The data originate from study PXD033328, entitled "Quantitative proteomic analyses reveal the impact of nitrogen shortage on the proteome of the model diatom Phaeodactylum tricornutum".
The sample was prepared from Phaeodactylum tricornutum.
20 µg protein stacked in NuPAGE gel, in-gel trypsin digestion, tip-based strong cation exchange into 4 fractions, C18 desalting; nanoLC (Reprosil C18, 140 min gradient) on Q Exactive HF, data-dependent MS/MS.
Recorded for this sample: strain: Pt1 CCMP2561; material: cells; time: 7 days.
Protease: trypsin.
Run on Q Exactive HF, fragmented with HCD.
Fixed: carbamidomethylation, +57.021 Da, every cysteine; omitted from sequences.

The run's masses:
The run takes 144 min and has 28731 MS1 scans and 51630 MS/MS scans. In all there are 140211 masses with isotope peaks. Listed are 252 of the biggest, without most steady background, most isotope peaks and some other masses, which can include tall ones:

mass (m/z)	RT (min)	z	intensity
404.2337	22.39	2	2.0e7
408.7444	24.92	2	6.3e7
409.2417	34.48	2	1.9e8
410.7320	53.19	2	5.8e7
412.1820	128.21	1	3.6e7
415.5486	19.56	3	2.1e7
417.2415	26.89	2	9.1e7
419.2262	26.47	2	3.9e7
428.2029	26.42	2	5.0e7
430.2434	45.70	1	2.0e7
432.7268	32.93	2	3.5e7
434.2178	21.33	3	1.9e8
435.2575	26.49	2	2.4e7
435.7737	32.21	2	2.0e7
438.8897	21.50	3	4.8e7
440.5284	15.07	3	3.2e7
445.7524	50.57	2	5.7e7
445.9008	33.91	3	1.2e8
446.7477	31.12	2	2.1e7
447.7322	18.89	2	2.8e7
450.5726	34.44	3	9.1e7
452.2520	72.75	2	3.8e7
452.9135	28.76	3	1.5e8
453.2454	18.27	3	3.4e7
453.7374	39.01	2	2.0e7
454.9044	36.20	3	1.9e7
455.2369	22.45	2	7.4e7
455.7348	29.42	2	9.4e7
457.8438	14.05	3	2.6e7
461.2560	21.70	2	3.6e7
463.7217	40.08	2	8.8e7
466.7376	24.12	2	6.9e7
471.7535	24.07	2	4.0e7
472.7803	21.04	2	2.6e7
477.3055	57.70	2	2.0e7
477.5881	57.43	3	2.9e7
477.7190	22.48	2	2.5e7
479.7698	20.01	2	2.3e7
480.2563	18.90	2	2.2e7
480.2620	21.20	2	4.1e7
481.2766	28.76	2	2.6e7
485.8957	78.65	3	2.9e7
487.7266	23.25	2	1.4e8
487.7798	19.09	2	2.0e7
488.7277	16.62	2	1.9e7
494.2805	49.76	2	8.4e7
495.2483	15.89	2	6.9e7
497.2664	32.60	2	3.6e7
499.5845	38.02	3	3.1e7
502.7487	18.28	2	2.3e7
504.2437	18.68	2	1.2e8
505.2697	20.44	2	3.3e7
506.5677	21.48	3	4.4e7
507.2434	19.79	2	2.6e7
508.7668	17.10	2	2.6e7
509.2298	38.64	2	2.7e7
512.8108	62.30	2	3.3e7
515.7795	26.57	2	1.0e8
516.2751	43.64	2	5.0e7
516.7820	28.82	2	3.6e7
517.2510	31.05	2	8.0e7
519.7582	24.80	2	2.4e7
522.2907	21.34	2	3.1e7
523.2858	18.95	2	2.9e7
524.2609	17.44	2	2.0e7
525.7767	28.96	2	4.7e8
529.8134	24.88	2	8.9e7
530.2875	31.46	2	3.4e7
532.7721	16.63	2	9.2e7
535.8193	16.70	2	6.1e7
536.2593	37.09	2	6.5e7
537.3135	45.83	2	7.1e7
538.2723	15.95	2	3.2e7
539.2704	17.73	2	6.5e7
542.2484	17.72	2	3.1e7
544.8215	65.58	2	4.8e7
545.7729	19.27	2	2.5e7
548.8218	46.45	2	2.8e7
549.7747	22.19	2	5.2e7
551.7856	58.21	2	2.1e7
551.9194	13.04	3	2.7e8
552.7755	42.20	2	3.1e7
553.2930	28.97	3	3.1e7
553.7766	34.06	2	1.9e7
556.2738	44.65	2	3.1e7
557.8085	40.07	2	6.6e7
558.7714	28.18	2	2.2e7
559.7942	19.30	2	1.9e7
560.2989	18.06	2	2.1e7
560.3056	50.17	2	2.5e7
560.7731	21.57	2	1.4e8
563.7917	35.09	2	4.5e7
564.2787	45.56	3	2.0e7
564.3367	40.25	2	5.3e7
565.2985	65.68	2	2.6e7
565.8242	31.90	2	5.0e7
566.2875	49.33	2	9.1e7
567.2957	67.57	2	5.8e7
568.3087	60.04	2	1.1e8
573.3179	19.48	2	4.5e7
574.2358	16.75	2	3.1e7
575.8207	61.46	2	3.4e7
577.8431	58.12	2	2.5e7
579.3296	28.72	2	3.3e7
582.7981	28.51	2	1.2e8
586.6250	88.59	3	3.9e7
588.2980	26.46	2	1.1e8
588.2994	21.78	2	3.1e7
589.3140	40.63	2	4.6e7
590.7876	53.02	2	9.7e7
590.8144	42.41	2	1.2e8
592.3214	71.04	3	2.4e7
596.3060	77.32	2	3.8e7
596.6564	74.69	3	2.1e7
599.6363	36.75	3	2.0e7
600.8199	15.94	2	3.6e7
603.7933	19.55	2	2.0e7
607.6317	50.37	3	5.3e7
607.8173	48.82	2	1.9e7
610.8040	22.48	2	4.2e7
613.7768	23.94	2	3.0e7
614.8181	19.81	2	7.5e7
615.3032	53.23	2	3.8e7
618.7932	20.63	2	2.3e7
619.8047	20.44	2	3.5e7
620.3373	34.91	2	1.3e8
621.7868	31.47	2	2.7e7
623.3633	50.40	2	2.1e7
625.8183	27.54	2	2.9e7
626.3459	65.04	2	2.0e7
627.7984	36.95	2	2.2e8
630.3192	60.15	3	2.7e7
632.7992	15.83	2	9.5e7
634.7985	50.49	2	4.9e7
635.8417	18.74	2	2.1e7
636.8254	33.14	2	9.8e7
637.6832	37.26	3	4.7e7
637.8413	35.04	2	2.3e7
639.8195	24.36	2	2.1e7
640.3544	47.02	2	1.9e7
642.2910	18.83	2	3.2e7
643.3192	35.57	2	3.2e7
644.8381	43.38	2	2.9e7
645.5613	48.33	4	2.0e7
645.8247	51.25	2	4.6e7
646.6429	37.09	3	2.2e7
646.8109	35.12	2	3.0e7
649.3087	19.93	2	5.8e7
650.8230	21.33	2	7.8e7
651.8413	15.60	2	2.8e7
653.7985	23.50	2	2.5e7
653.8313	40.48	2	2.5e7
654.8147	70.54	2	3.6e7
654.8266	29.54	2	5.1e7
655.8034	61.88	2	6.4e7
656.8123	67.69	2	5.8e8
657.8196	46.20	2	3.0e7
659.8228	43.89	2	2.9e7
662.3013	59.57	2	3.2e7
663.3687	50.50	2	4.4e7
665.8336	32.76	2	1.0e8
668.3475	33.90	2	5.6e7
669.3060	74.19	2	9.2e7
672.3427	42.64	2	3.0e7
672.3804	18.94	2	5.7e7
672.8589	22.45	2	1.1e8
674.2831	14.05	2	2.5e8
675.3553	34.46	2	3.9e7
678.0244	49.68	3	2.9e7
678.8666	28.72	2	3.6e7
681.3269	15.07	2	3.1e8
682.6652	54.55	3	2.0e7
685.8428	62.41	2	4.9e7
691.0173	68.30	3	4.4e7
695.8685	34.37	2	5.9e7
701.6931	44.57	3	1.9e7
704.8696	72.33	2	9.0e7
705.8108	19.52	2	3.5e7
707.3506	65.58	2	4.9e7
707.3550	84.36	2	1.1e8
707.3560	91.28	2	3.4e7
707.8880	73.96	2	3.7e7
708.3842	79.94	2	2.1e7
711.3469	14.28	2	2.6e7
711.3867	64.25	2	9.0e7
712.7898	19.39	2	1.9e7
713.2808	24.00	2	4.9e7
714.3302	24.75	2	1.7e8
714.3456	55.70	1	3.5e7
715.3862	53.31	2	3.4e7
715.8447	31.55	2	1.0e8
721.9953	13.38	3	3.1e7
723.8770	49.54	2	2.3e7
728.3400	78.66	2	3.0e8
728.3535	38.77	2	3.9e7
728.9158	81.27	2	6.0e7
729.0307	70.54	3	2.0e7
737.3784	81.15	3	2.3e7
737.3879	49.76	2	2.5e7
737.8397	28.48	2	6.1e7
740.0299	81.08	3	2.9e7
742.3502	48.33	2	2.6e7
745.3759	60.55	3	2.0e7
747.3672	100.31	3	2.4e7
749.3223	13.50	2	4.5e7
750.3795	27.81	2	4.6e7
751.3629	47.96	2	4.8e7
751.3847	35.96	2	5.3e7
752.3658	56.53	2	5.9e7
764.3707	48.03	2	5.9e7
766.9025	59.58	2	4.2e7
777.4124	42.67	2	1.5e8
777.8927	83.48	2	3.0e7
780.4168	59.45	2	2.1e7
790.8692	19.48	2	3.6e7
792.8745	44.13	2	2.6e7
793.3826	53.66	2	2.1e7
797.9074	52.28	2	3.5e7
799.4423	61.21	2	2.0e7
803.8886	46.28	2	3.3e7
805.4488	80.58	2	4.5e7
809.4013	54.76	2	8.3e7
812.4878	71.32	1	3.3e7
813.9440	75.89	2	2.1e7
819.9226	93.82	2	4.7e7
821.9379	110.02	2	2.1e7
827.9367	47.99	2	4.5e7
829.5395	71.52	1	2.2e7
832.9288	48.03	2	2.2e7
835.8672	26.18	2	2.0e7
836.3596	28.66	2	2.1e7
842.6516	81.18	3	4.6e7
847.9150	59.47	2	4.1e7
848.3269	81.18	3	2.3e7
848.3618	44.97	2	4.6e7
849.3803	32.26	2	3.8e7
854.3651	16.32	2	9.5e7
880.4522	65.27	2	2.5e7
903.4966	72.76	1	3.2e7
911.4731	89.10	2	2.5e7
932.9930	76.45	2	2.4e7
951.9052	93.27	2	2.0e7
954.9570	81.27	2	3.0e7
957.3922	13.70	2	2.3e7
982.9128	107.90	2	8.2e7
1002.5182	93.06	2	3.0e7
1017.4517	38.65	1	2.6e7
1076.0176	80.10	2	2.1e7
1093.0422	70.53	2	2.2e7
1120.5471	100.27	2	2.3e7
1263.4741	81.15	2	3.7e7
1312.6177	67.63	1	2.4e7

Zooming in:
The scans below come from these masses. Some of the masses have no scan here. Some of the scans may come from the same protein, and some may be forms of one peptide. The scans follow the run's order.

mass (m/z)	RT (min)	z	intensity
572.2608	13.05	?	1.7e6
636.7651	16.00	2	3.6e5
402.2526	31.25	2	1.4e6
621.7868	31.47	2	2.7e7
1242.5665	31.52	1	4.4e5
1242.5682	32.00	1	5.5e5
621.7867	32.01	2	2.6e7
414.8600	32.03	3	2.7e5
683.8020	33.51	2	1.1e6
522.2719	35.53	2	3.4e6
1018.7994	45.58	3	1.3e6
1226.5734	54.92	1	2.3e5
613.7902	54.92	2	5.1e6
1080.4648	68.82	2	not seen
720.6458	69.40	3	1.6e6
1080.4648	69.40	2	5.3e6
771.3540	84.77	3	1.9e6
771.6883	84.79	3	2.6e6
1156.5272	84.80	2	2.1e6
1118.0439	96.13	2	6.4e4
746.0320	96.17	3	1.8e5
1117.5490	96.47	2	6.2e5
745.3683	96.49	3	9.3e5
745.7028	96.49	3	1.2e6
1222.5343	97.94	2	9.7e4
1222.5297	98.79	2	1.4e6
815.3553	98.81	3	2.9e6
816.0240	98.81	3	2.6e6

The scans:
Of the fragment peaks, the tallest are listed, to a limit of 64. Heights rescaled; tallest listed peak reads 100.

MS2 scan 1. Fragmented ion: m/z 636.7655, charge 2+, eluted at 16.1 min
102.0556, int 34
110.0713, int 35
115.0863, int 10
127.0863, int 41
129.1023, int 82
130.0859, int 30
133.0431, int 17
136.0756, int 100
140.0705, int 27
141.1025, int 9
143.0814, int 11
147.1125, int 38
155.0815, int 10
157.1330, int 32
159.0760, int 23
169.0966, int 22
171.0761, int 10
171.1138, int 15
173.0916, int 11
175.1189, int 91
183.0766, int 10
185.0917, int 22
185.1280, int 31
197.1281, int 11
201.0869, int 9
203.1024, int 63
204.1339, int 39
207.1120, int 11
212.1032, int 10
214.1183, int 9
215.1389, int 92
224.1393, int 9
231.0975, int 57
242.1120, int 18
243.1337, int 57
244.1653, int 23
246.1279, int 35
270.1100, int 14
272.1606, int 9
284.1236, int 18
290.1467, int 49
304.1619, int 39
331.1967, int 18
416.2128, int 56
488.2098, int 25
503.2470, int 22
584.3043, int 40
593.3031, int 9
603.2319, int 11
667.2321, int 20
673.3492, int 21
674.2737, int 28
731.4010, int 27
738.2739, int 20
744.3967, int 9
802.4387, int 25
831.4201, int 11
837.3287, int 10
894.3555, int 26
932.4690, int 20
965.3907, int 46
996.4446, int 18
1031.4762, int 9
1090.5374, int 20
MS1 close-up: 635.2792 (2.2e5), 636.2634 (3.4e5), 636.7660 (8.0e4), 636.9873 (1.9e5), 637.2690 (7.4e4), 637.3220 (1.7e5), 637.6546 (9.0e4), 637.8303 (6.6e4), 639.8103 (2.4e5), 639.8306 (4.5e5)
Ions assigned:
y_1 +R	175.1189
y_2 +D	290.1467
y_5 +DM(+15.99)D	667.2321
y_6 +A	738.2739
b_2 +LE	243.1337
y_4-CH4SO	488.2098
y_6-CH4SO	674.2737
y_8-CH4SO	894.3555
y_9-CH4SO	965.3907
a_2	215.1389
imm E	102.0556
imm Y	136.0756
Plausible peptides:
1. LEAGYADM(+15.99)DDR at M+1 [99%]
Source protein: Uncharacterized protein (PHATRDRAFT_55010, B7G9R3)

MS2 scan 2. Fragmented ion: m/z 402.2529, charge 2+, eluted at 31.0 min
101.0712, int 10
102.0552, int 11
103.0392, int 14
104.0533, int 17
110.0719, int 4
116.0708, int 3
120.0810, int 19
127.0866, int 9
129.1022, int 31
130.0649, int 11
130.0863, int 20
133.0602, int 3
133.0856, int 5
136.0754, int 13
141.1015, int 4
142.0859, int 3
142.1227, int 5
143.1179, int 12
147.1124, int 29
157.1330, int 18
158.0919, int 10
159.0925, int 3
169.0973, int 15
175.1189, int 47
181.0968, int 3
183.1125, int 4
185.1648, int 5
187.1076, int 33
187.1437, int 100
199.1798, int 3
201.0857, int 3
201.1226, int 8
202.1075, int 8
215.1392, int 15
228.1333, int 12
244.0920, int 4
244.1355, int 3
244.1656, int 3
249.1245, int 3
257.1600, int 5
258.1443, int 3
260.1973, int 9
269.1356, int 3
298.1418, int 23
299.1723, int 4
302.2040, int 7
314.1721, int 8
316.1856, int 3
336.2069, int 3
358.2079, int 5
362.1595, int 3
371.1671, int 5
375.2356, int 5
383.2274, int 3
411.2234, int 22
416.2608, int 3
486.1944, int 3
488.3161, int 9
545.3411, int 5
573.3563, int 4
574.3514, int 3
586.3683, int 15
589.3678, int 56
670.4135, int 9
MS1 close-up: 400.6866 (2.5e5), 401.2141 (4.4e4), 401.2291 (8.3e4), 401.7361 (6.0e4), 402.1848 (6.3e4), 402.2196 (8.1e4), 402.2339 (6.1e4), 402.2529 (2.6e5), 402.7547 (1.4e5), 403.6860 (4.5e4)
Ions assigned:
y_1 +R	175.1189
y_3 +TV	375.2356
y_4 +I	488.3161
y_5 +T	589.3678
b_2 +TI	215.1392
b_3 +T	316.1856
y_1-NH3	158.0919
y_2-NH3	257.1600
y_3-NH3	358.2079
a_2	187.1437
Plausible peptides:
1. TITITVR [85%]
Source protein: Uncharacterized protein (PHATRDRAFT_55010, B7G9R3)

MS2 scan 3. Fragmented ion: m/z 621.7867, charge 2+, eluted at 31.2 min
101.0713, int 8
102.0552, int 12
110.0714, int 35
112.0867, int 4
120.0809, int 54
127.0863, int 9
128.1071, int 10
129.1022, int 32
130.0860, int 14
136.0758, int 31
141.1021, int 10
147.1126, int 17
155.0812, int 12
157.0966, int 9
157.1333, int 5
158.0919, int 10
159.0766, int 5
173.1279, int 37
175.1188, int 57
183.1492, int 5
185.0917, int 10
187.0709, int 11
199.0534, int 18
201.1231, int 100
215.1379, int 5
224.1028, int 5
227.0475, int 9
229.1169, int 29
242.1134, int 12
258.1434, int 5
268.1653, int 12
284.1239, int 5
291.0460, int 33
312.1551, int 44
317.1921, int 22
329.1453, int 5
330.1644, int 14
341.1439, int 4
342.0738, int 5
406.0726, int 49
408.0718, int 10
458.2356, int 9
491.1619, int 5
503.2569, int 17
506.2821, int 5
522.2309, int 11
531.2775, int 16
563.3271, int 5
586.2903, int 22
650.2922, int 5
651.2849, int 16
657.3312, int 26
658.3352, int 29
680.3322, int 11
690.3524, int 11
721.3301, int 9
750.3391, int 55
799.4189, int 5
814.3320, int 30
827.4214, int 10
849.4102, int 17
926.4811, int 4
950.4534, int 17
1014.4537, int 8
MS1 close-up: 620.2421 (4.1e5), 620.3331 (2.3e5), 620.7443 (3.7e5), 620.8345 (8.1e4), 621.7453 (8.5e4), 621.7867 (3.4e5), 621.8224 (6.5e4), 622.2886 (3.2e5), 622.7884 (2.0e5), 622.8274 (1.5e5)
Ions assigned:
y_1 +R	175.1188
y_4 +EM(+15.99)A	522.2309
y_5 +E	651.2849
y_6 +Y	814.3320
y_8 +TV	1014.4537
b_2 +DI	229.1169
b_3 +T	330.1644
b_6 +VYE	721.3301
y_1-NH3	158.0919
y_4-CH4SO	458.2356
y_6-CH4SO	750.3391
y_7-CH4SO	849.4102
y_8-CH4SO	950.4534
b_3-H2O	312.1551
a_2	201.1231
imm E	102.0552
imm R-NH3	112.0867
imm Y	136.0758
Plausible peptides:
1. DITVYEEM(+15.99)AR [99%]
Source protein: Uncharacterized protein (PHATRDRAFT_55010, B7G9R3)

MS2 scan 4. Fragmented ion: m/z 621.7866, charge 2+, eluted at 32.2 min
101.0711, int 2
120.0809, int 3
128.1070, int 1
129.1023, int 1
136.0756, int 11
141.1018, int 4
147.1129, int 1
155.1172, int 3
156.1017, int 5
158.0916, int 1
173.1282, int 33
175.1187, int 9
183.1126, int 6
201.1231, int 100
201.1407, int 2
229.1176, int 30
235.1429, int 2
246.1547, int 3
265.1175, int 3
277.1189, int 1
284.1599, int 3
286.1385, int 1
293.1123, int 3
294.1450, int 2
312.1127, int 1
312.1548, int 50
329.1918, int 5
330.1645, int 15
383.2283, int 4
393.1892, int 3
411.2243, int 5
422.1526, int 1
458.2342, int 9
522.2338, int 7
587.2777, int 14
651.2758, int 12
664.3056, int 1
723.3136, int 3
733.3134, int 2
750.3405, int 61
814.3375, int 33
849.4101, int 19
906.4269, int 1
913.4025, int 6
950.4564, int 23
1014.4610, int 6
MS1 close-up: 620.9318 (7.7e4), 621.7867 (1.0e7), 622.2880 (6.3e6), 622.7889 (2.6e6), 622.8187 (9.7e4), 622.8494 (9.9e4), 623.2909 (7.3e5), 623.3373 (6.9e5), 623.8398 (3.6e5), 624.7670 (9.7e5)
The same precursor as scan 3. Shared peaks include scan 3's b_2, b_3, y_1, y_4, y_5, y_6 and y_8.
Ions assigned:
y_1 +R	175.1187
y_2 +A	246.1547
y_3 +M(+15.99)	393.1892
y_4 +E	522.2338
y_5 +E	651.2758
y_6 +Y	814.3375
y_7 +V	913.4025
y_8 +T	1014.4610
b_2 +DI	229.1176
b_3 +T	330.1645
y_1-NH3	158.0916
y_3-CH4SO	329.1918
y_4-CH4SO	458.2342
y_5-CH4SO	587.2777
y_6-CH4SO	750.3405
y_7-CH4SO	849.4101
y_8-CH4SO	950.4564
b_3-H2O	312.1548
b_4-H2O	411.2243
a_2	201.1231
internal YE-CO	265.1175
internal YE	293.1123
internal YEE	422.1526
imm Y	136.0756
Plausible peptides:
1. DITVYEEM(+15.99)AR [99%]
Source protein: Uncharacterized protein (PHATRDRAFT_55010, B7G9R3)

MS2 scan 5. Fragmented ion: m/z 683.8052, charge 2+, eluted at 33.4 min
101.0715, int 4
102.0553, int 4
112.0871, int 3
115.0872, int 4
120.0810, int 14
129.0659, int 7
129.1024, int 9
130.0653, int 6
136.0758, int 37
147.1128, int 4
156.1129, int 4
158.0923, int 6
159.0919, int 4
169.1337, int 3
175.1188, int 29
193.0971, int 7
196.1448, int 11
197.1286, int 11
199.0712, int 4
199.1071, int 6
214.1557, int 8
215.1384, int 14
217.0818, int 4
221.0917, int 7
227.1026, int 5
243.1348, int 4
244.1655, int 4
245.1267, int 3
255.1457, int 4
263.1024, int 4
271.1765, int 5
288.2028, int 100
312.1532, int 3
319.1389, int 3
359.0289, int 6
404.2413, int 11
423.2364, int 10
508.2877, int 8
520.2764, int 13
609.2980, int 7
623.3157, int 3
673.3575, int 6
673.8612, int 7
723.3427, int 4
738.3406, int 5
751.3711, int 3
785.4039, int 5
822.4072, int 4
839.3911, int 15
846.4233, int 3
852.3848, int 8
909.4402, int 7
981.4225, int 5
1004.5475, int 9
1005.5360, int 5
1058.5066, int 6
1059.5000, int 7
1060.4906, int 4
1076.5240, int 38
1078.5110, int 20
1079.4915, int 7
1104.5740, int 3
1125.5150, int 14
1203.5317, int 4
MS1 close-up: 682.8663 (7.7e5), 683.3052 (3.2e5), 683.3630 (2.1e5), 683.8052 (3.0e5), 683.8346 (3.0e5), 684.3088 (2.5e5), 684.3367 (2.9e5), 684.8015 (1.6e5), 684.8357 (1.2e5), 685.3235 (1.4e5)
Ions assigned:
y_1 +R	175.1188
y_3 +FT	423.2364
y_5 +AD	609.2980
y_6 +E	738.3406
y_7 +T	839.3911
y_11	1203.5317
b_2 +YG	221.0917
y_1-NH3	158.0923
a_2	193.0971
imm E	102.0553
imm R-NH3	112.0871
imm F	120.0810
imm Y	136.0758
Plausible peptides:
1. YGSGYTEADFTR [90%]
Source protein: Uncharacterized protein (PHATRDRAFT_55010, B7G9R3)

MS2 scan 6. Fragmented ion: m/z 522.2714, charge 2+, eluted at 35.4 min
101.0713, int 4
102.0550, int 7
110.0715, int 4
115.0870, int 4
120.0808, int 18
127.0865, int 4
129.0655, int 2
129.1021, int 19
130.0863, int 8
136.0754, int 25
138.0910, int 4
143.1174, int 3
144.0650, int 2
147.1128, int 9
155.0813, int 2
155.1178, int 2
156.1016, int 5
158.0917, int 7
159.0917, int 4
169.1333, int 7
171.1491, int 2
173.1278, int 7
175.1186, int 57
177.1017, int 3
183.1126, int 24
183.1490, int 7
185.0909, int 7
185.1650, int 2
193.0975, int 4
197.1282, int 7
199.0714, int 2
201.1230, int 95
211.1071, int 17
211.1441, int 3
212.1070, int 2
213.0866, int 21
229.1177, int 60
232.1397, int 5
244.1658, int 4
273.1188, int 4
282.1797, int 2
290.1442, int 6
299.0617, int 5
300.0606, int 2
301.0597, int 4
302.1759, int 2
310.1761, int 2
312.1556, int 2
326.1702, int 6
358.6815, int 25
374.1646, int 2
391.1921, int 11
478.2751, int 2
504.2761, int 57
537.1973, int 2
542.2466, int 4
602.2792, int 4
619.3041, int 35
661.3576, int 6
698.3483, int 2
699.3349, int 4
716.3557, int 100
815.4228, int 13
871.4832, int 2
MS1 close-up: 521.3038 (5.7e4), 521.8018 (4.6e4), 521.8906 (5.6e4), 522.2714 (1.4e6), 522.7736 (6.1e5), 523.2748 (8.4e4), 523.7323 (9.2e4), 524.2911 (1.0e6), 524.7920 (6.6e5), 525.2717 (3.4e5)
Ions assigned:
y_1 +R	175.1186
y_2 +D	290.1442
y_3 +T	391.1921
y_4 +L	504.2761
y_5 +D	619.3041
y_6 +P	716.3557
y_6++	358.6815
y_7 +V	815.4228
b_2 +EV	229.1177
y_1-NH3	158.0917
y_2-NH3	273.1188
y_3-NH3	374.1646
y_5-NH3	602.2792
y_6-H2O	698.3483
y_6-NH3	699.3349
b_2-H2O	211.1071
b_3-H2O	310.1761
a_1	102.0550
a_2	201.1230
internal VP-CO	169.1333
internal PD-CO	185.0909
internal VP	197.1282
internal PD	213.0866
internal VPD	312.1556
internal PDL	326.1702
internal PDLTD	542.2466
Plausible peptides:
1. EVVPDLTDR [99%]
Source protein: Uncharacterized protein (PHATRDRAFT_55010, B7G9R3)

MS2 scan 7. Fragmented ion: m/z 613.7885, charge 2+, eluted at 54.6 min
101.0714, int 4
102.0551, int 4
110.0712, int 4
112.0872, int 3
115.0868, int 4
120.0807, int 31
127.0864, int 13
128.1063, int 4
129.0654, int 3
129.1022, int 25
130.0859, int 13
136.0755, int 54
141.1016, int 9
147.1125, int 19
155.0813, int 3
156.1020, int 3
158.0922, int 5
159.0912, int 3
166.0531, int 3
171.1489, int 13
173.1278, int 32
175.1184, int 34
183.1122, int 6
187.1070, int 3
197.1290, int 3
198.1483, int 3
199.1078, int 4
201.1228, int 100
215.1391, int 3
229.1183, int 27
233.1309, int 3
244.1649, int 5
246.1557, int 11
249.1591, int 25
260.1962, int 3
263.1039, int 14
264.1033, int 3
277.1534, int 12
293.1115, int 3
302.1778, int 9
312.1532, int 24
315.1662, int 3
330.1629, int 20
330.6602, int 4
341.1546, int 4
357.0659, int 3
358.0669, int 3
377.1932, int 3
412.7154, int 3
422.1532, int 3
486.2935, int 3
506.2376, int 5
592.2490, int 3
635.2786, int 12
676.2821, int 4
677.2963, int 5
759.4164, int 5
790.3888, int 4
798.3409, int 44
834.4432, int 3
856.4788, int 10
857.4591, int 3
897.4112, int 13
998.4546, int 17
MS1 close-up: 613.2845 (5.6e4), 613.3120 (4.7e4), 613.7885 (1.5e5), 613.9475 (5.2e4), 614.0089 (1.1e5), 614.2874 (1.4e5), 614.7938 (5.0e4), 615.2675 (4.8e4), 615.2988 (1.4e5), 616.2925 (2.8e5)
Relative to scan 4, this peptide measures about 16.00 Da lighter. The peaks in common include scan 4's b_2, b_3, y_1 and y_2. Shifted by that mass: scan 4's y_3 to 377.1932, y_4 to 506.2376, y_5 to 635.2786, y_6 to 798.3409, y_7 to 897.4112.
Ions assigned:
y_1 +R	175.1184
y_2 +A	246.1557
y_3 +M	377.1932
y_4 +E	506.2376
y_5 +E	635.2786
y_6 +Y	798.3409
y_7 +V	897.4112
y_8 +T	998.4546
b_2 +DI	229.1183
b_3 +T	330.1629
y_1-NH3	158.0922
b_3-H2O	312.1532
a_2	201.1228
internal IT-H2O	197.1290
internal IT	215.1391
internal YE	293.1115
internal YEE	422.1532
imm E	102.0551
imm R-NH3	112.0872
imm Y	136.0755
Plausible peptides:
1. DITVYEEMAR [99%]
Source protein: Uncharacterized protein (PHATRDRAFT_55010, B7G9R3)

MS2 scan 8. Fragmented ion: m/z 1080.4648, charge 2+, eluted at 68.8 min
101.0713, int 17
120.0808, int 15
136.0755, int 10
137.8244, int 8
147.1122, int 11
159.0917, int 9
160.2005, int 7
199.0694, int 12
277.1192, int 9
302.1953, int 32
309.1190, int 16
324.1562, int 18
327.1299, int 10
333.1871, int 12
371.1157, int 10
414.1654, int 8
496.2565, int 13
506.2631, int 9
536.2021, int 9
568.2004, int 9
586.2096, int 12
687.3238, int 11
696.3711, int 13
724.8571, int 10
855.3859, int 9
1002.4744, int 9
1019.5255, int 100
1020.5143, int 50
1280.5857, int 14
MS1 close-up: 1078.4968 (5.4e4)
Ions assigned:
y_1 +K	147.1122
y_2 +W	333.1871
y_3 +Y	496.2565
y_5 +SL	696.3711
y_8 +PPE	1019.5255
y_10 +TC	1280.5857
y_8-NH3	1002.4744
b_2-H2O	199.0694
b_3-H2O	327.1299
b_4-H2O	414.1654
b_6-H2O	586.2096
internal FE	277.1192
internal PPE	324.1562
imm Q	101.0713
imm F	120.0808
imm Y	136.0755
imm W	159.0917
Plausible peptides:
1. ESQSGDFETCPPESLYWK [90%]
Source protein: Uncharacterized protein (PHATRDRAFT_55010, B7G9R3)

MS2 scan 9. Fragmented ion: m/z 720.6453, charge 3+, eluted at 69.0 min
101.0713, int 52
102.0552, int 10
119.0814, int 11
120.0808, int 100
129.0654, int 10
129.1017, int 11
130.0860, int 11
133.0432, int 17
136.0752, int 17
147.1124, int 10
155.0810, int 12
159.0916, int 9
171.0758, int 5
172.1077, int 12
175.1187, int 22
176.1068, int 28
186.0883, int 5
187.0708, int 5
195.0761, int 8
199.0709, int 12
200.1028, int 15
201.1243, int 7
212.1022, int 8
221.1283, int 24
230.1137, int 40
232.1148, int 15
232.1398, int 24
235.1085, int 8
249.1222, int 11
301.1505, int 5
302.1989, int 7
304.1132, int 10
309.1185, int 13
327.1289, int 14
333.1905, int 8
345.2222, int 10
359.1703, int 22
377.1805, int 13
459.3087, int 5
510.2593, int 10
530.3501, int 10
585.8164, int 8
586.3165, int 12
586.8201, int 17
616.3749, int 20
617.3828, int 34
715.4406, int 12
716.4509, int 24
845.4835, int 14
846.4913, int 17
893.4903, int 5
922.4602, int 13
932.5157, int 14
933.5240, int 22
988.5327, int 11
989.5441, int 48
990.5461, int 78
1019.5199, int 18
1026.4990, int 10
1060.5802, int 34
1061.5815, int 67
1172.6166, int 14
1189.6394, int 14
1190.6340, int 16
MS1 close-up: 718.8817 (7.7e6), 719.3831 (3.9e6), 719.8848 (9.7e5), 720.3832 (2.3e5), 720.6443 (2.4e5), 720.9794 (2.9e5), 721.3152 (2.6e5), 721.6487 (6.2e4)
Same neutral mass as scan 8, at another charge and at about the same time. Shared peaks include that scan's y_1, y_2 and y_8.
Ions assigned:
y_1 +K	147.1124
y_2 +W	333.1905
y_7	922.4602
y_8 +P	1019.5199
y_8++	510.2593
y_1-H2O	129.1017
y_1-NH3	130.0860
b_2-H2O	199.0709
b_3-H2O	327.1289
a_1	102.0552
imm Q	101.0713
imm F	120.0808
imm C(cam)	133.0432
imm Y	136.0752
imm W	159.0916
Plausible peptides:
1. ESQSGDFETCPPESLYWK [60%]
Source protein: Uncharacterized protein (PHATRDRAFT_55010, B7G9R3), if the peptide is right

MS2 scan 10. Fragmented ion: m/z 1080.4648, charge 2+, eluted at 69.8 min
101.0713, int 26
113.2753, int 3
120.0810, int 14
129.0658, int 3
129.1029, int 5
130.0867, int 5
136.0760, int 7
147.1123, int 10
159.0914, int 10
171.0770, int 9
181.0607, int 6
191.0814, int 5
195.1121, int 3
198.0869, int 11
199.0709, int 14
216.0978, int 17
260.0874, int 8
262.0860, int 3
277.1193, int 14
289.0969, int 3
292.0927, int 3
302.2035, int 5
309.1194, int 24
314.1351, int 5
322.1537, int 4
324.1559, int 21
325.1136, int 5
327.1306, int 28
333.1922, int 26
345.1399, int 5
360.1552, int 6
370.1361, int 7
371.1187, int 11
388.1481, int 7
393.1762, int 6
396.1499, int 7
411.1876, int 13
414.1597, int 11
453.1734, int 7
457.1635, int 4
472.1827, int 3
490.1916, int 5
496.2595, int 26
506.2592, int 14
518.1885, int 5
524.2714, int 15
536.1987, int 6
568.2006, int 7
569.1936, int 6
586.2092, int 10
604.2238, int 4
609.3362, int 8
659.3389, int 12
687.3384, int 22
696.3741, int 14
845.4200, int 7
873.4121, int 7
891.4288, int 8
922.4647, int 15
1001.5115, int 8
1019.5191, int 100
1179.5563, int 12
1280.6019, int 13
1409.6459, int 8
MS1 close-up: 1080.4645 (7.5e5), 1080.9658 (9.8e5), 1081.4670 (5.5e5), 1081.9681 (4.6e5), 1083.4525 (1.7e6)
Same precursor as scan 8. Recurring here: scan 8's y_1, y_2, y_3, y_5, y_8 and y_10.
Ions assigned:
y_1 +K	147.1123
y_2 +W	333.1922
y_3 +Y	496.2595
y_4 +L	609.3362
y_5 +S	696.3741
y_7 +PE	922.4647
y_8 +P	1019.5191
y_9 +C	1179.5563
y_10 +T	1280.6019
y_11 +E	1409.6459
b_3 +ESQ	345.1399
b_6 +SGD	604.2238
y_1-H2O	129.1029
y_1-NH3	130.0867
y_8-H2O	1001.5115
b_2-H2O	199.0709
b_3-H2O	327.1306
b_4-H2O	414.1597
b_6-H2O	586.2092
internal PP	195.1121
internal SQ-H2O	198.0869
internal SQ	216.0978
internal SGD	260.0874
internal TC	262.0860
internal FE	277.1193
internal PES	314.1351
internal PPE	324.1559
internal QSGD	388.1481
internal PPES	411.1876
internal PPESL	524.2714
internal PPESLY	687.3384
imm Q	101.0713
imm F	120.0810
imm Y	136.0760
imm W	159.0914
Plausible peptides:
1. ESQSGDFETCPPESLYWK [99%]
Source protein: Uncharacterized protein (PHATRDRAFT_55010, B7G9R3)

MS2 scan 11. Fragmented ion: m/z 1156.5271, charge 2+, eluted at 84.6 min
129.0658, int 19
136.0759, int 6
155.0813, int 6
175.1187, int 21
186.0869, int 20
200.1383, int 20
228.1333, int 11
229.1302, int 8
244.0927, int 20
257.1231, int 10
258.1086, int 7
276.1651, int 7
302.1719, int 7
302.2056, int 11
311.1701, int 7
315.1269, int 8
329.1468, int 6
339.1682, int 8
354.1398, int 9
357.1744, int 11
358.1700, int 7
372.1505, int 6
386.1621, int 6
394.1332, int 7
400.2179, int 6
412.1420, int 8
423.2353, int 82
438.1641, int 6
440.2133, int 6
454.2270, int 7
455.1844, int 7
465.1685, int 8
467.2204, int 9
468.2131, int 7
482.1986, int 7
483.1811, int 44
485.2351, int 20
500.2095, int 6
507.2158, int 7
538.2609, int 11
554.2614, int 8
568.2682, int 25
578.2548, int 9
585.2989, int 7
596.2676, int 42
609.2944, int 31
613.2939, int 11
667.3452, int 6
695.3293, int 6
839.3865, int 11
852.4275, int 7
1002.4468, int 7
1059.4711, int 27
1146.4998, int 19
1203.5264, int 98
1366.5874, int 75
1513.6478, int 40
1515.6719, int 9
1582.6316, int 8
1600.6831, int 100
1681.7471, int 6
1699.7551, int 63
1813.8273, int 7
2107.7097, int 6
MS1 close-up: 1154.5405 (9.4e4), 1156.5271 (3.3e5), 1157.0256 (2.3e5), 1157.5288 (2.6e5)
Relative to scan 5, the neutral mass is about 945.44 Da heavier. Recurring here: that scan's y_1, y_3, y_5, y_7 and y_11.
Ions assigned:
y_1 +R	175.1187
y_2 +T	276.1651
y_3 +F	423.2353
y_4 +D	538.2609
y_5 +A	609.2944
y_7 +TE	839.3865
y_8 +Y	1002.4468
y_9 +G	1059.4711
y_10 +S	1146.4998
y_11 +G	1203.5264
y_12 +Y	1366.5874
y_13 +F	1513.6478
y_14 +S	1600.6831
y_15 +V	1699.7551
b_2 +GA	129.0658
b_3 +G	186.0869
b_4 +A	257.1231
b_5 +E	386.1621
b_6 +N	500.2095
b_7 +I	613.2939
y_15-H2O	1681.7471
b_6-H2O	482.1986
b_6-NH3	483.1811
b_7-NH3	596.2676
b_8-NH3	695.3293
a_4	229.1302
a_5	358.1700
a_7	585.2989
internal NI-CO	200.1383
internal NI	228.1333
internal EN	244.0927
internal GAE	258.1086
internal AEN	315.1269
internal AGAE	329.1468
internal ENI-H2O	339.1682
internal ENI	357.1744
internal GAEN	372.1505
imm Y	136.0759
Plausible peptides:
1. GAGAENIVSFYGSGYTEADFTR [99%]
Source protein: Uncharacterized protein (PHATRDRAFT_55010, B7G9R3)

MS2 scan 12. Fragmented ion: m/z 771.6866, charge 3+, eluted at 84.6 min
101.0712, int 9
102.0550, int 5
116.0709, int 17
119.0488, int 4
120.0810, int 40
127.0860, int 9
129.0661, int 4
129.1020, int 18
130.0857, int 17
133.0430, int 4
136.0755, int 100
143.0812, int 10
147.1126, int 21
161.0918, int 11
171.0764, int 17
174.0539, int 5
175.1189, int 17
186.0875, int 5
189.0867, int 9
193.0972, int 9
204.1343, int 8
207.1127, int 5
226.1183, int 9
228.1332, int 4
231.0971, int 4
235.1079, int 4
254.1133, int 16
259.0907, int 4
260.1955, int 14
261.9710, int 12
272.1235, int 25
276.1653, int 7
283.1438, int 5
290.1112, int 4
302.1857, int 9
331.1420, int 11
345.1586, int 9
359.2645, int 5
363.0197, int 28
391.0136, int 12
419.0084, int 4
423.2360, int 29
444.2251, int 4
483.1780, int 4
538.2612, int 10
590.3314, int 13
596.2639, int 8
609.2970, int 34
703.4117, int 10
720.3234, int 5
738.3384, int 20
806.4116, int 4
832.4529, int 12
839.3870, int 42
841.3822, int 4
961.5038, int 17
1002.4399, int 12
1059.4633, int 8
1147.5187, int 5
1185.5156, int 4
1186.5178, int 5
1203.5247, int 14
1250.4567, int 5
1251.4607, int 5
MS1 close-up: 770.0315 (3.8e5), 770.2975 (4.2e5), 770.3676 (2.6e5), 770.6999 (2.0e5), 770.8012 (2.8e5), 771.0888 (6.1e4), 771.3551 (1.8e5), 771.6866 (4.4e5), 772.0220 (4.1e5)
Ions assigned:
y_1 +R	175.1189
y_2 +T	276.1653
y_3 +F	423.2360
y_4 +D	538.2612
y_5 +A	609.2970
y_6 +E	738.3384
y_7 +T	839.3870
y_8 +Y	1002.4399
y_9 +G	1059.4633
y_11 +GS	1203.5247
b_2 +GA	129.0661
b_3 +G	186.0875
y_6-H2O	720.3234
y_11-H2O	1185.5156
y_15-H2O++	841.3822
b_6-NH3	483.1780
b_7-NH3	596.2639
a_2	101.0712
internal SF-CO	207.1127
internal NI	228.1332
internal TE	231.0971
internal SF	235.1079
imm E	102.0550
imm F	120.0810
imm Y	136.0755
y_11-H2O M+1	1186.5178
Plausible peptides:
1. GAGAENIVSFYGSGYTEADFTR at M+1 [90%]
2. GAGAEN(+0.98)IVSFYGSGYTEADFTR [5%]
Source protein: Uncharacterized protein (PHATRDRAFT_55010, B7G9R3)

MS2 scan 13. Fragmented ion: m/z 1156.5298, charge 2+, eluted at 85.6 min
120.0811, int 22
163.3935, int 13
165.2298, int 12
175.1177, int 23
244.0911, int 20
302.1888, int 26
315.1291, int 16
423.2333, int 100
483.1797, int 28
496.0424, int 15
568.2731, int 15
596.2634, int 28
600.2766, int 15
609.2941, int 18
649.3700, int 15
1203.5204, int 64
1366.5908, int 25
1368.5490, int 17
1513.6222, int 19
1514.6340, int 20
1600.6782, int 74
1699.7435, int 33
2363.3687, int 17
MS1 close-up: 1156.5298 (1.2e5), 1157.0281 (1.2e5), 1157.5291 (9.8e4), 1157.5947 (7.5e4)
Same precursor as scan 11. The peaks in common include that scan's y_1, y_3, y_5, y_11, y_12, y_14 and y_15.
Ions assigned:
y_1 +R	175.1177
y_3 +FT	423.2333
y_5 +AD	609.2941
y_11	1203.5204
y_12 +Y	1366.5908
y_14 +SF	1600.6782
y_15 +V	1699.7435
b_6-NH3	483.1797
b_7-NH3	596.2634
internal EN	244.0911
internal AEN	315.1291
imm F	120.0811
Plausible peptides:
1. GAGAENIVSFYGSGYTEADFTR [90%]
Source protein: Uncharacterized protein (PHATRDRAFT_55010, B7G9R3)

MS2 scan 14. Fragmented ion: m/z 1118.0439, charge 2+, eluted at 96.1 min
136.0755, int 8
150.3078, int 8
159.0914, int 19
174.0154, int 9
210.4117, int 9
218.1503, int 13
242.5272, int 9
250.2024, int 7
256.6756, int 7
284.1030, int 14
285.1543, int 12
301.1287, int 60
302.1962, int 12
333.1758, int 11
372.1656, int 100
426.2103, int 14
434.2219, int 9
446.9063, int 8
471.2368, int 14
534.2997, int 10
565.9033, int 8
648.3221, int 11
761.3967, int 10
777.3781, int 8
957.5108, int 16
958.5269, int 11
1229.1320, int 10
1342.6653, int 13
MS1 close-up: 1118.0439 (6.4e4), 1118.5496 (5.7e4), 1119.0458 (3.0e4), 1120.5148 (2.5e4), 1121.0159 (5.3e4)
Ions assigned:
y_2 +AK	218.1503
y_3 +N(+0.98)	333.1758
y_4 +T	434.2219
y_6 +DV	648.3221
y_7 +L	761.3967
y_9 +PV	957.5108
b_2 +WN	301.1287
b_3 +A	372.1656
b_4 +V	471.2368
b_2-NH3	284.1030
internal NAV	285.1543
imm W	159.0914
Plausible peptides:
1. WNAVISGFENCPVLDVTN(+0.98)AK [90%]
Source protein: Uncharacterized protein (PHATRDRAFT_55010, B7G9R3)

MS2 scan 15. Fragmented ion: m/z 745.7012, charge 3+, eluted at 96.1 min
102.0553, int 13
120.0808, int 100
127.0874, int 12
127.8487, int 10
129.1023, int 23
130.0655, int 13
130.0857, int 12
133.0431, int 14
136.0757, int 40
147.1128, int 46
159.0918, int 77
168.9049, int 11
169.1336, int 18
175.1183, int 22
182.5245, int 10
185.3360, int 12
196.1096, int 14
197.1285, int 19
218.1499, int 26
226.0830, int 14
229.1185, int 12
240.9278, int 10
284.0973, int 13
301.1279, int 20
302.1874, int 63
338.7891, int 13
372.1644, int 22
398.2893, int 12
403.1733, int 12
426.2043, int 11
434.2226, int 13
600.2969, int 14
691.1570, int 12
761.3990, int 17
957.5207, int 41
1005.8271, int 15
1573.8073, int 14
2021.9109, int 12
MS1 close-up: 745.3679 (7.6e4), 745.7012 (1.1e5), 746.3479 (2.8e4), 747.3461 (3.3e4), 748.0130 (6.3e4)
The same neutral mass as scan 14, in a different charge state and at about the same time. Shared peaks include that scan's b_2, b_3, y_2, y_4, y_7 and y_9.
Ions assigned:
y_1 +K	147.1128
y_2 +A	218.1499
y_4 +TN(+0.98)	434.2226
y_7 +LDV	761.3990
y_9 +PV	957.5207
b_2 +WN	301.1279
b_3 +A	372.1644
y_1-H2O	129.1023
y_1-NH3	130.0857
internal PV-CO	169.1336
internal PV	197.1285
internal LD	229.1185
imm E	102.0553
imm F	120.0808
imm C(cam)	133.0431
imm W	159.0918
Plausible peptides:
1. WNAVISGFENCPVLDVTN(+0.98)AK [90%]
Source protein: Uncharacterized protein (PHATRDRAFT_55010, B7G9R3)

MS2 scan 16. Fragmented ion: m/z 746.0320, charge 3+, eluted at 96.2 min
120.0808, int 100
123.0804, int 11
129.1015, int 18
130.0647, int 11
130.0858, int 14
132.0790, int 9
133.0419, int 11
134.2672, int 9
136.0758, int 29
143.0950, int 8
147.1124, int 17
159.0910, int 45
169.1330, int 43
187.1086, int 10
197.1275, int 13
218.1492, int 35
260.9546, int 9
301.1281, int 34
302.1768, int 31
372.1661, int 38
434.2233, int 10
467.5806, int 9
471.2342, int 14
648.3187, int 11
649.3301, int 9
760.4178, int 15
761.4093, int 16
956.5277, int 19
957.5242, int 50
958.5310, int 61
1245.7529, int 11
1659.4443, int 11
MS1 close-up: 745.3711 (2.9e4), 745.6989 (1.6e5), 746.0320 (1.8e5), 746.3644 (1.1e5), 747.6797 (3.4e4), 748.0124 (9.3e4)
Ions assigned:
y_1 +K	147.1124
y_2 +A	218.1492
y_4 +TN(+0.98)	434.2233
y_6 +DV	648.3187
y_7 +L	761.4093
y_9 +PV	957.5242
b_2 +WN	301.1281
b_3 +A	372.1661
b_4 +V	471.2342
y_1-H2O	129.1015
y_1-NH3	130.0858
internal PV-CO	169.1330
internal PV	197.1275
imm F	120.0808
imm C(cam)	133.0419
imm W	159.0910
y_9 M+1	958.5310
Plausible peptides:
1. WNAVISGFENCPVLDVTN(+0.98)AK at M+1 [90%]
Source protein: Uncharacterized protein (PHATRDRAFT_55010, B7G9R3)

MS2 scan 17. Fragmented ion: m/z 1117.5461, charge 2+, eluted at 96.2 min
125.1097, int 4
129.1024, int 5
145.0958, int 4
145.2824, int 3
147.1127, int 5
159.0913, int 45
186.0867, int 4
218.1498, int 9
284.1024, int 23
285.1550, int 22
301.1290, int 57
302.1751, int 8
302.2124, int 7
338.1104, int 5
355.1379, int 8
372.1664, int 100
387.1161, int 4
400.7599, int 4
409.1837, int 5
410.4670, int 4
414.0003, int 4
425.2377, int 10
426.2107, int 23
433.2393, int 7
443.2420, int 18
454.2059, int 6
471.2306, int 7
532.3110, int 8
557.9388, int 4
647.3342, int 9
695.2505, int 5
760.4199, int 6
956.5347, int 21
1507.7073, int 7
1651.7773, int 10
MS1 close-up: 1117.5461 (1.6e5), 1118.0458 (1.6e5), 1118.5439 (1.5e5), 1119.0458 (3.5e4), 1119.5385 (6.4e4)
Against scan 14, this peptide measures about 1.00 Da lighter. Recurring here: scan 14's b_2, b_3, b_4 and y_2. Moved by the same mass: that scan's y_6 to 647.3342, y_9 to 956.5347.
Ions assigned:
y_1 +K	147.1127
y_2 +A	218.1498
y_4 +TN	433.2393
y_5 +V	532.3110
y_6 +D	647.3342
y_7 +L	760.4199
y_9 +PV	956.5347
b_2 +WN	301.1290
b_3 +A	372.1664
b_4 +V	471.2306
y_1-H2O	129.1024
b_2-NH3	284.1024
b_3-NH3	355.1379
b_4-NH3	454.2059
a_4	443.2420
internal NA	186.0867
internal NAV	285.1550
internal PVLD	425.2377
imm W	159.0913
Plausible peptides:
1. WNAVISGFENCPVLDVTNAK [99%]
Source protein: Uncharacterized protein (PHATRDRAFT_55010, B7G9R3)

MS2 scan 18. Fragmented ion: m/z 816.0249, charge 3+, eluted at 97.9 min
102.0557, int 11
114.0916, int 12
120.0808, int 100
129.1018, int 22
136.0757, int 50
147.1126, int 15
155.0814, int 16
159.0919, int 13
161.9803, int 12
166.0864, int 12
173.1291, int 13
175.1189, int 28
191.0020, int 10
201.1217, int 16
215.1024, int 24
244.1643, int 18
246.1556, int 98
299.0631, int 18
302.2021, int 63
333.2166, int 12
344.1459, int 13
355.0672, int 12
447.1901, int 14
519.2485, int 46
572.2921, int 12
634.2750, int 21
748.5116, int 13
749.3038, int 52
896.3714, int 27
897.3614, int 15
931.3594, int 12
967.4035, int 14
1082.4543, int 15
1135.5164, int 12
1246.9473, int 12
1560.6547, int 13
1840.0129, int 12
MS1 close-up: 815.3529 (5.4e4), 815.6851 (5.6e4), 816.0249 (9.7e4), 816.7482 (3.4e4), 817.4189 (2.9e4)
Ions assigned:
y_1 +R	175.1189
y_2 +A	246.1556
y_5 +SAD	519.2485
y_6 +D	634.2750
y_7 +D	749.3038
y_8 +F	896.3714
y_9 +A	967.4035
b_2 +GP	155.0814
internal DV	215.1024
internal DVE	344.1459
imm E	102.0557
imm F	120.0808
imm Y	136.0757
Plausible peptides:
1. GPYPAYDVGVDVEDAFDDSADAR at M+2 [90%]
Source protein: Uncharacterized protein (PHATRDRAFT_55010, B7G9R3)

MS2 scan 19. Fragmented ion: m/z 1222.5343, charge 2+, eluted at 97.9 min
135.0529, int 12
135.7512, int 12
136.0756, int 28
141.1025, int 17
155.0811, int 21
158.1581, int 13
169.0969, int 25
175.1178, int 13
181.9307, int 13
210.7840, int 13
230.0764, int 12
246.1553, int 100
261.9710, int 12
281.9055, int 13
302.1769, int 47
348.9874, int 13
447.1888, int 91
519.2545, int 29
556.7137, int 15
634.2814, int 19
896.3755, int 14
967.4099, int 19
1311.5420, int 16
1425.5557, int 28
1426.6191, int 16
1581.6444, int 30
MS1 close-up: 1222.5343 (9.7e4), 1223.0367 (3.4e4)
Ions assigned:
y_1 +R	175.1178
y_2 +A	246.1553
y_5 +SAD	519.2545
y_6 +D	634.2814
y_8 +FD	896.3755
y_9 +A	967.4099
y_13	1425.5557
y_15 +GV	1581.6444
b_2 +GP	155.0811
internal PA-CO	141.1025
internal PA	169.0969
internal PAYD	447.1888
imm Y	136.0756
Plausible peptides:
1. GPYPAYDVGVDVEDAFDDSADAR [90%]
Source protein: Uncharacterized protein (PHATRDRAFT_55010, B7G9R3)

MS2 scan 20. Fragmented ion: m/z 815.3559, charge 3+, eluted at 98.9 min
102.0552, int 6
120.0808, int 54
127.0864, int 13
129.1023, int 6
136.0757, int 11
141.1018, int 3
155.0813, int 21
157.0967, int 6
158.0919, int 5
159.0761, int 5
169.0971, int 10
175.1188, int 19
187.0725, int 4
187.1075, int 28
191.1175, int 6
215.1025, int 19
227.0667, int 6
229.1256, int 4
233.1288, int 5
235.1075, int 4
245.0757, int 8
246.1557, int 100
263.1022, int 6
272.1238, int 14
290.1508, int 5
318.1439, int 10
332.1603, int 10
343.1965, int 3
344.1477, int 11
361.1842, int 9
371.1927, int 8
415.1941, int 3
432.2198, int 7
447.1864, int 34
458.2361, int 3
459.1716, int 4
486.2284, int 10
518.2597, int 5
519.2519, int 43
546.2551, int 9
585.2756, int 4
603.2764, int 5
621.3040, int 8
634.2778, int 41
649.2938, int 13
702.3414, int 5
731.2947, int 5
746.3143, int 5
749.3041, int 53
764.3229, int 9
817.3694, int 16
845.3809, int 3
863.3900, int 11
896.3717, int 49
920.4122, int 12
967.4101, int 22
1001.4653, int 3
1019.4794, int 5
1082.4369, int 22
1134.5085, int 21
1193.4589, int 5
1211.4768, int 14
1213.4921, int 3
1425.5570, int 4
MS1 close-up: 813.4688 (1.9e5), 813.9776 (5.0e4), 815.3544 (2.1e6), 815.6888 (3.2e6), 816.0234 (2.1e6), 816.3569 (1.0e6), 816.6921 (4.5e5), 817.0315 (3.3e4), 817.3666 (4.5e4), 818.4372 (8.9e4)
The same neutral mass as scan 19, at another charge. The peaks in common include scan 19's b_2, y_1, y_2, y_5, y_6, y_8 and y_9.
Ions assigned:
y_1 +R	175.1188
y_2 +A	246.1557
y_3 +D	361.1842
y_4 +A	432.2198
y_5 +S	519.2519
y_6 +D	634.2778
y_7 +D	749.3041
y_8 +F	896.3717
y_9 +A	967.4101
y_10 +D	1082.4369
y_11 +E	1211.4768
b_2 +GP	155.0813
b_3 +Y	318.1439
b_4 +P	415.1941
b_5 +A	486.2284
b_6 +Y	649.2938
b_7 +D	764.3229
b_8 +V	863.3900
b_9 +G	920.4122
b_10 +V	1019.4794
b_11 +D	1134.5085
y_1-NH3	158.0919
y_2-NH3	229.1256
y_7-H2O	731.2947
y_11-H2O	1193.4589
b_7-H2O	746.3143
b_8-H2O	845.3809
b_10-H2O	1001.4653
a_2	127.0864
a_3	290.1508
a_5	458.2361
a_6	621.3040
internal VG-CO	129.1023
internal PA-CO	141.1018
internal VG	157.0967
internal SA	159.0761
internal PA	169.0971
internal DA	187.0725
internal DV-CO	187.1075
internal DV	215.1025
internal ED-H2O	227.0667
internal AY	235.1075
internal ED	245.0757
internal FD	263.1022
internal DVG	272.1238
internal YPA	332.1603
internal DVGV	371.1927
internal PAYD	447.1864
internal DVED	459.1716
internal PAYDV	546.2551
internal PAYDVG	603.2764
imm E	102.0552
imm F	120.0808
imm Y	136.0757
Plausible peptides:
1. GPYPAYDVGVDVEDAFDDSADAR [99%]
Source protein: Uncharacterized protein (PHATRDRAFT_55010, B7G9R3)

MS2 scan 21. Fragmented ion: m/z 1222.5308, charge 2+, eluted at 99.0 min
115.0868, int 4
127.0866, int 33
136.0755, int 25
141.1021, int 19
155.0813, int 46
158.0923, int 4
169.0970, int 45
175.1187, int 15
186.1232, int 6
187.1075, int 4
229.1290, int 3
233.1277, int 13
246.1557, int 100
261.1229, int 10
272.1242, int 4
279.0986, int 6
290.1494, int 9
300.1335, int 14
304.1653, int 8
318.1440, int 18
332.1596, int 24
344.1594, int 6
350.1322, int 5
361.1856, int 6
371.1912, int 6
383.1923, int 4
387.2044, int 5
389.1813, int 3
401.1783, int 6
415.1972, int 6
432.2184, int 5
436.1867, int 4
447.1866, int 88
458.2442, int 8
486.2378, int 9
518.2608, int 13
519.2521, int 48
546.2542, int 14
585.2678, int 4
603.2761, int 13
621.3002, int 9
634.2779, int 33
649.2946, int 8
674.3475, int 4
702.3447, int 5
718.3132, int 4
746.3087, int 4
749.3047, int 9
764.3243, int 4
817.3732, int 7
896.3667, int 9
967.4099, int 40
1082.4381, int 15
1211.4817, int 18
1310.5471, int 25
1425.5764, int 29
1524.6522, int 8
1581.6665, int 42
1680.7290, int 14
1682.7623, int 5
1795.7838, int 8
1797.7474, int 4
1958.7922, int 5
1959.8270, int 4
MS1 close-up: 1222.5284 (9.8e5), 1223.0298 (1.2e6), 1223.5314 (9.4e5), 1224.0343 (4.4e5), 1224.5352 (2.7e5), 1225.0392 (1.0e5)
Same neutral mass as scan 20, at another charge and at about the same time. The peaks in common include that scan's y_4, y_5, y_6, y_7, y_8, y_9, y_10 and y_11.
Ions assigned:
y_1 +R	175.1187
y_2 +A	246.1557
y_3 +D	361.1856
y_4 +A	432.2184
y_5 +S	519.2521
y_6 +D	634.2779
y_7 +D	749.3047
y_8 +F	896.3667
y_9 +A	967.4099
y_10 +D	1082.4381
y_11 +E	1211.4817
y_12 +V	1310.5471
y_13 +D	1425.5764
y_14 +V	1524.6522
y_15 +G	1581.6665
y_16 +V	1680.7290
b_2 +GP	155.0813
b_3 +Y	318.1440
b_4 +P	415.1972
b_5 +A	486.2378
b_6 +Y	649.2946
b_7 +D	764.3243
y_1-NH3	158.0923
y_2-NH3	229.1290
y_3-NH3	344.1594
b_3-H2O	300.1335
b_7-H2O	746.3087
a_2	127.0866
a_3	290.1494
a_4	387.2044
a_6	621.3002
internal PA-CO	141.1021
internal PA	169.0970
internal PY-CO	233.1277
internal PY	261.1229
internal DVG	272.1242
internal YD	279.0986
internal YPA	332.1596
internal AYD	350.1322
internal DVGV	371.1912
internal PAYD	447.1866
internal PAYDV	546.2542
internal PAYDVG	603.2761
imm Y	136.0755
Plausible peptides:
1. GPYPAYDVGVDVEDAFDDSADAR [99%]
Source protein: Uncharacterized protein (PHATRDRAFT_55010, B7G9R3)

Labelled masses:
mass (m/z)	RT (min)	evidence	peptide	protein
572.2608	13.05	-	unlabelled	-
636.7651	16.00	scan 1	LEAGYADM(+15.99)DDR at M+1	Uncharacterized protein (B7G9R3)
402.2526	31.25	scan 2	TITITVR	Uncharacterized protein (B7G9R3)
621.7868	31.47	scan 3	DITVYEEM(+15.99)AR	Uncharacterized protein (B7G9R3)
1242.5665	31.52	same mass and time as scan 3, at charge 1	DITVYEEM(+15.99)AR	Uncharacterized protein (B7G9R3)
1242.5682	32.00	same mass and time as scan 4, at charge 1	DITVYEEM(+15.99)AR	Uncharacterized protein (B7G9R3)
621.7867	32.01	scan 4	DITVYEEM(+15.99)AR	Uncharacterized protein (B7G9R3)
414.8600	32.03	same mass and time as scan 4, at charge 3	DITVYEEM(+15.99)AR	Uncharacterized protein (B7G9R3)
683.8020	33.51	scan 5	YGSGYTEADFTR	Uncharacterized protein (B7G9R3)
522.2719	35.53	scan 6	EVVPDLTDR	Uncharacterized protein (B7G9R3)
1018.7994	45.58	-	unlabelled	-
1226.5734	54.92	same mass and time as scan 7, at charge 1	DITVYEEMAR	Uncharacterized protein (B7G9R3)
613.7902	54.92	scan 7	DITVYEEMAR	Uncharacterized protein (B7G9R3)
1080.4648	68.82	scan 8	ESQSGDFETCPPESLYWK	Uncharacterized protein (B7G9R3)
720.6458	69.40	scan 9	ESQSGDFETCPPESLYWK (uncertain)	Uncharacterized protein (B7G9R3), if the peptide is right
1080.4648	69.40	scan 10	ESQSGDFETCPPESLYWK	Uncharacterized protein (B7G9R3)
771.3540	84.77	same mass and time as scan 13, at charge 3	GAGAENIVSFYGSGYTEADFTR	Uncharacterized protein (B7G9R3)
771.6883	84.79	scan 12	GAGAENIVSFYGSGYTEADFTR at M+1	Uncharacterized protein (B7G9R3)
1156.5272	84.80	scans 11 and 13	GAGAENIVSFYGSGYTEADFTR	Uncharacterized protein (B7G9R3)
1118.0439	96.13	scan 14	WNAVISGFENCPVLDVTN(+0.98)AK	Uncharacterized protein (B7G9R3)
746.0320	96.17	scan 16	WNAVISGFENCPVLDVTN(+0.98)AK at M+1	Uncharacterized protein (B7G9R3)
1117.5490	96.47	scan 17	WNAVISGFENCPVLDVTNAK	Uncharacterized protein (B7G9R3)
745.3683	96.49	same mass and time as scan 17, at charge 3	WNAVISGFENCPVLDVTNAK	Uncharacterized protein (B7G9R3)
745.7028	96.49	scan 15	WNAVISGFENCPVLDVTN(+0.98)AK	Uncharacterized protein (B7G9R3)
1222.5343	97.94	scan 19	GPYPAYDVGVDVEDAFDDSADAR	Uncharacterized protein (B7G9R3)
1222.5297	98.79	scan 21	GPYPAYDVGVDVEDAFDDSADAR	Uncharacterized protein (B7G9R3)
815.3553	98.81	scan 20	GPYPAYDVGVDVEDAFDDSADAR	Uncharacterized protein (B7G9R3)
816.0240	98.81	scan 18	GPYPAYDVGVDVEDAFDDSADAR at M+2	Uncharacterized protein (B7G9R3)

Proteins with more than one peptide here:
- Scans 1, 2, 3, 4, 5, 6, 7, 8, 10, 11, 12, 13, 14, 15, 16, 17, 18, 19, 20 and 21: 9 peptides of Uncharacterized protein (PHATRDRAFT_55010, B7G9R3). These scans cover residues 244-261, 351-373, 473-479, 647-666, 708-729, 735-744, 777-787 and 793-801 of its 843 residues. Scan 9 may belong here too.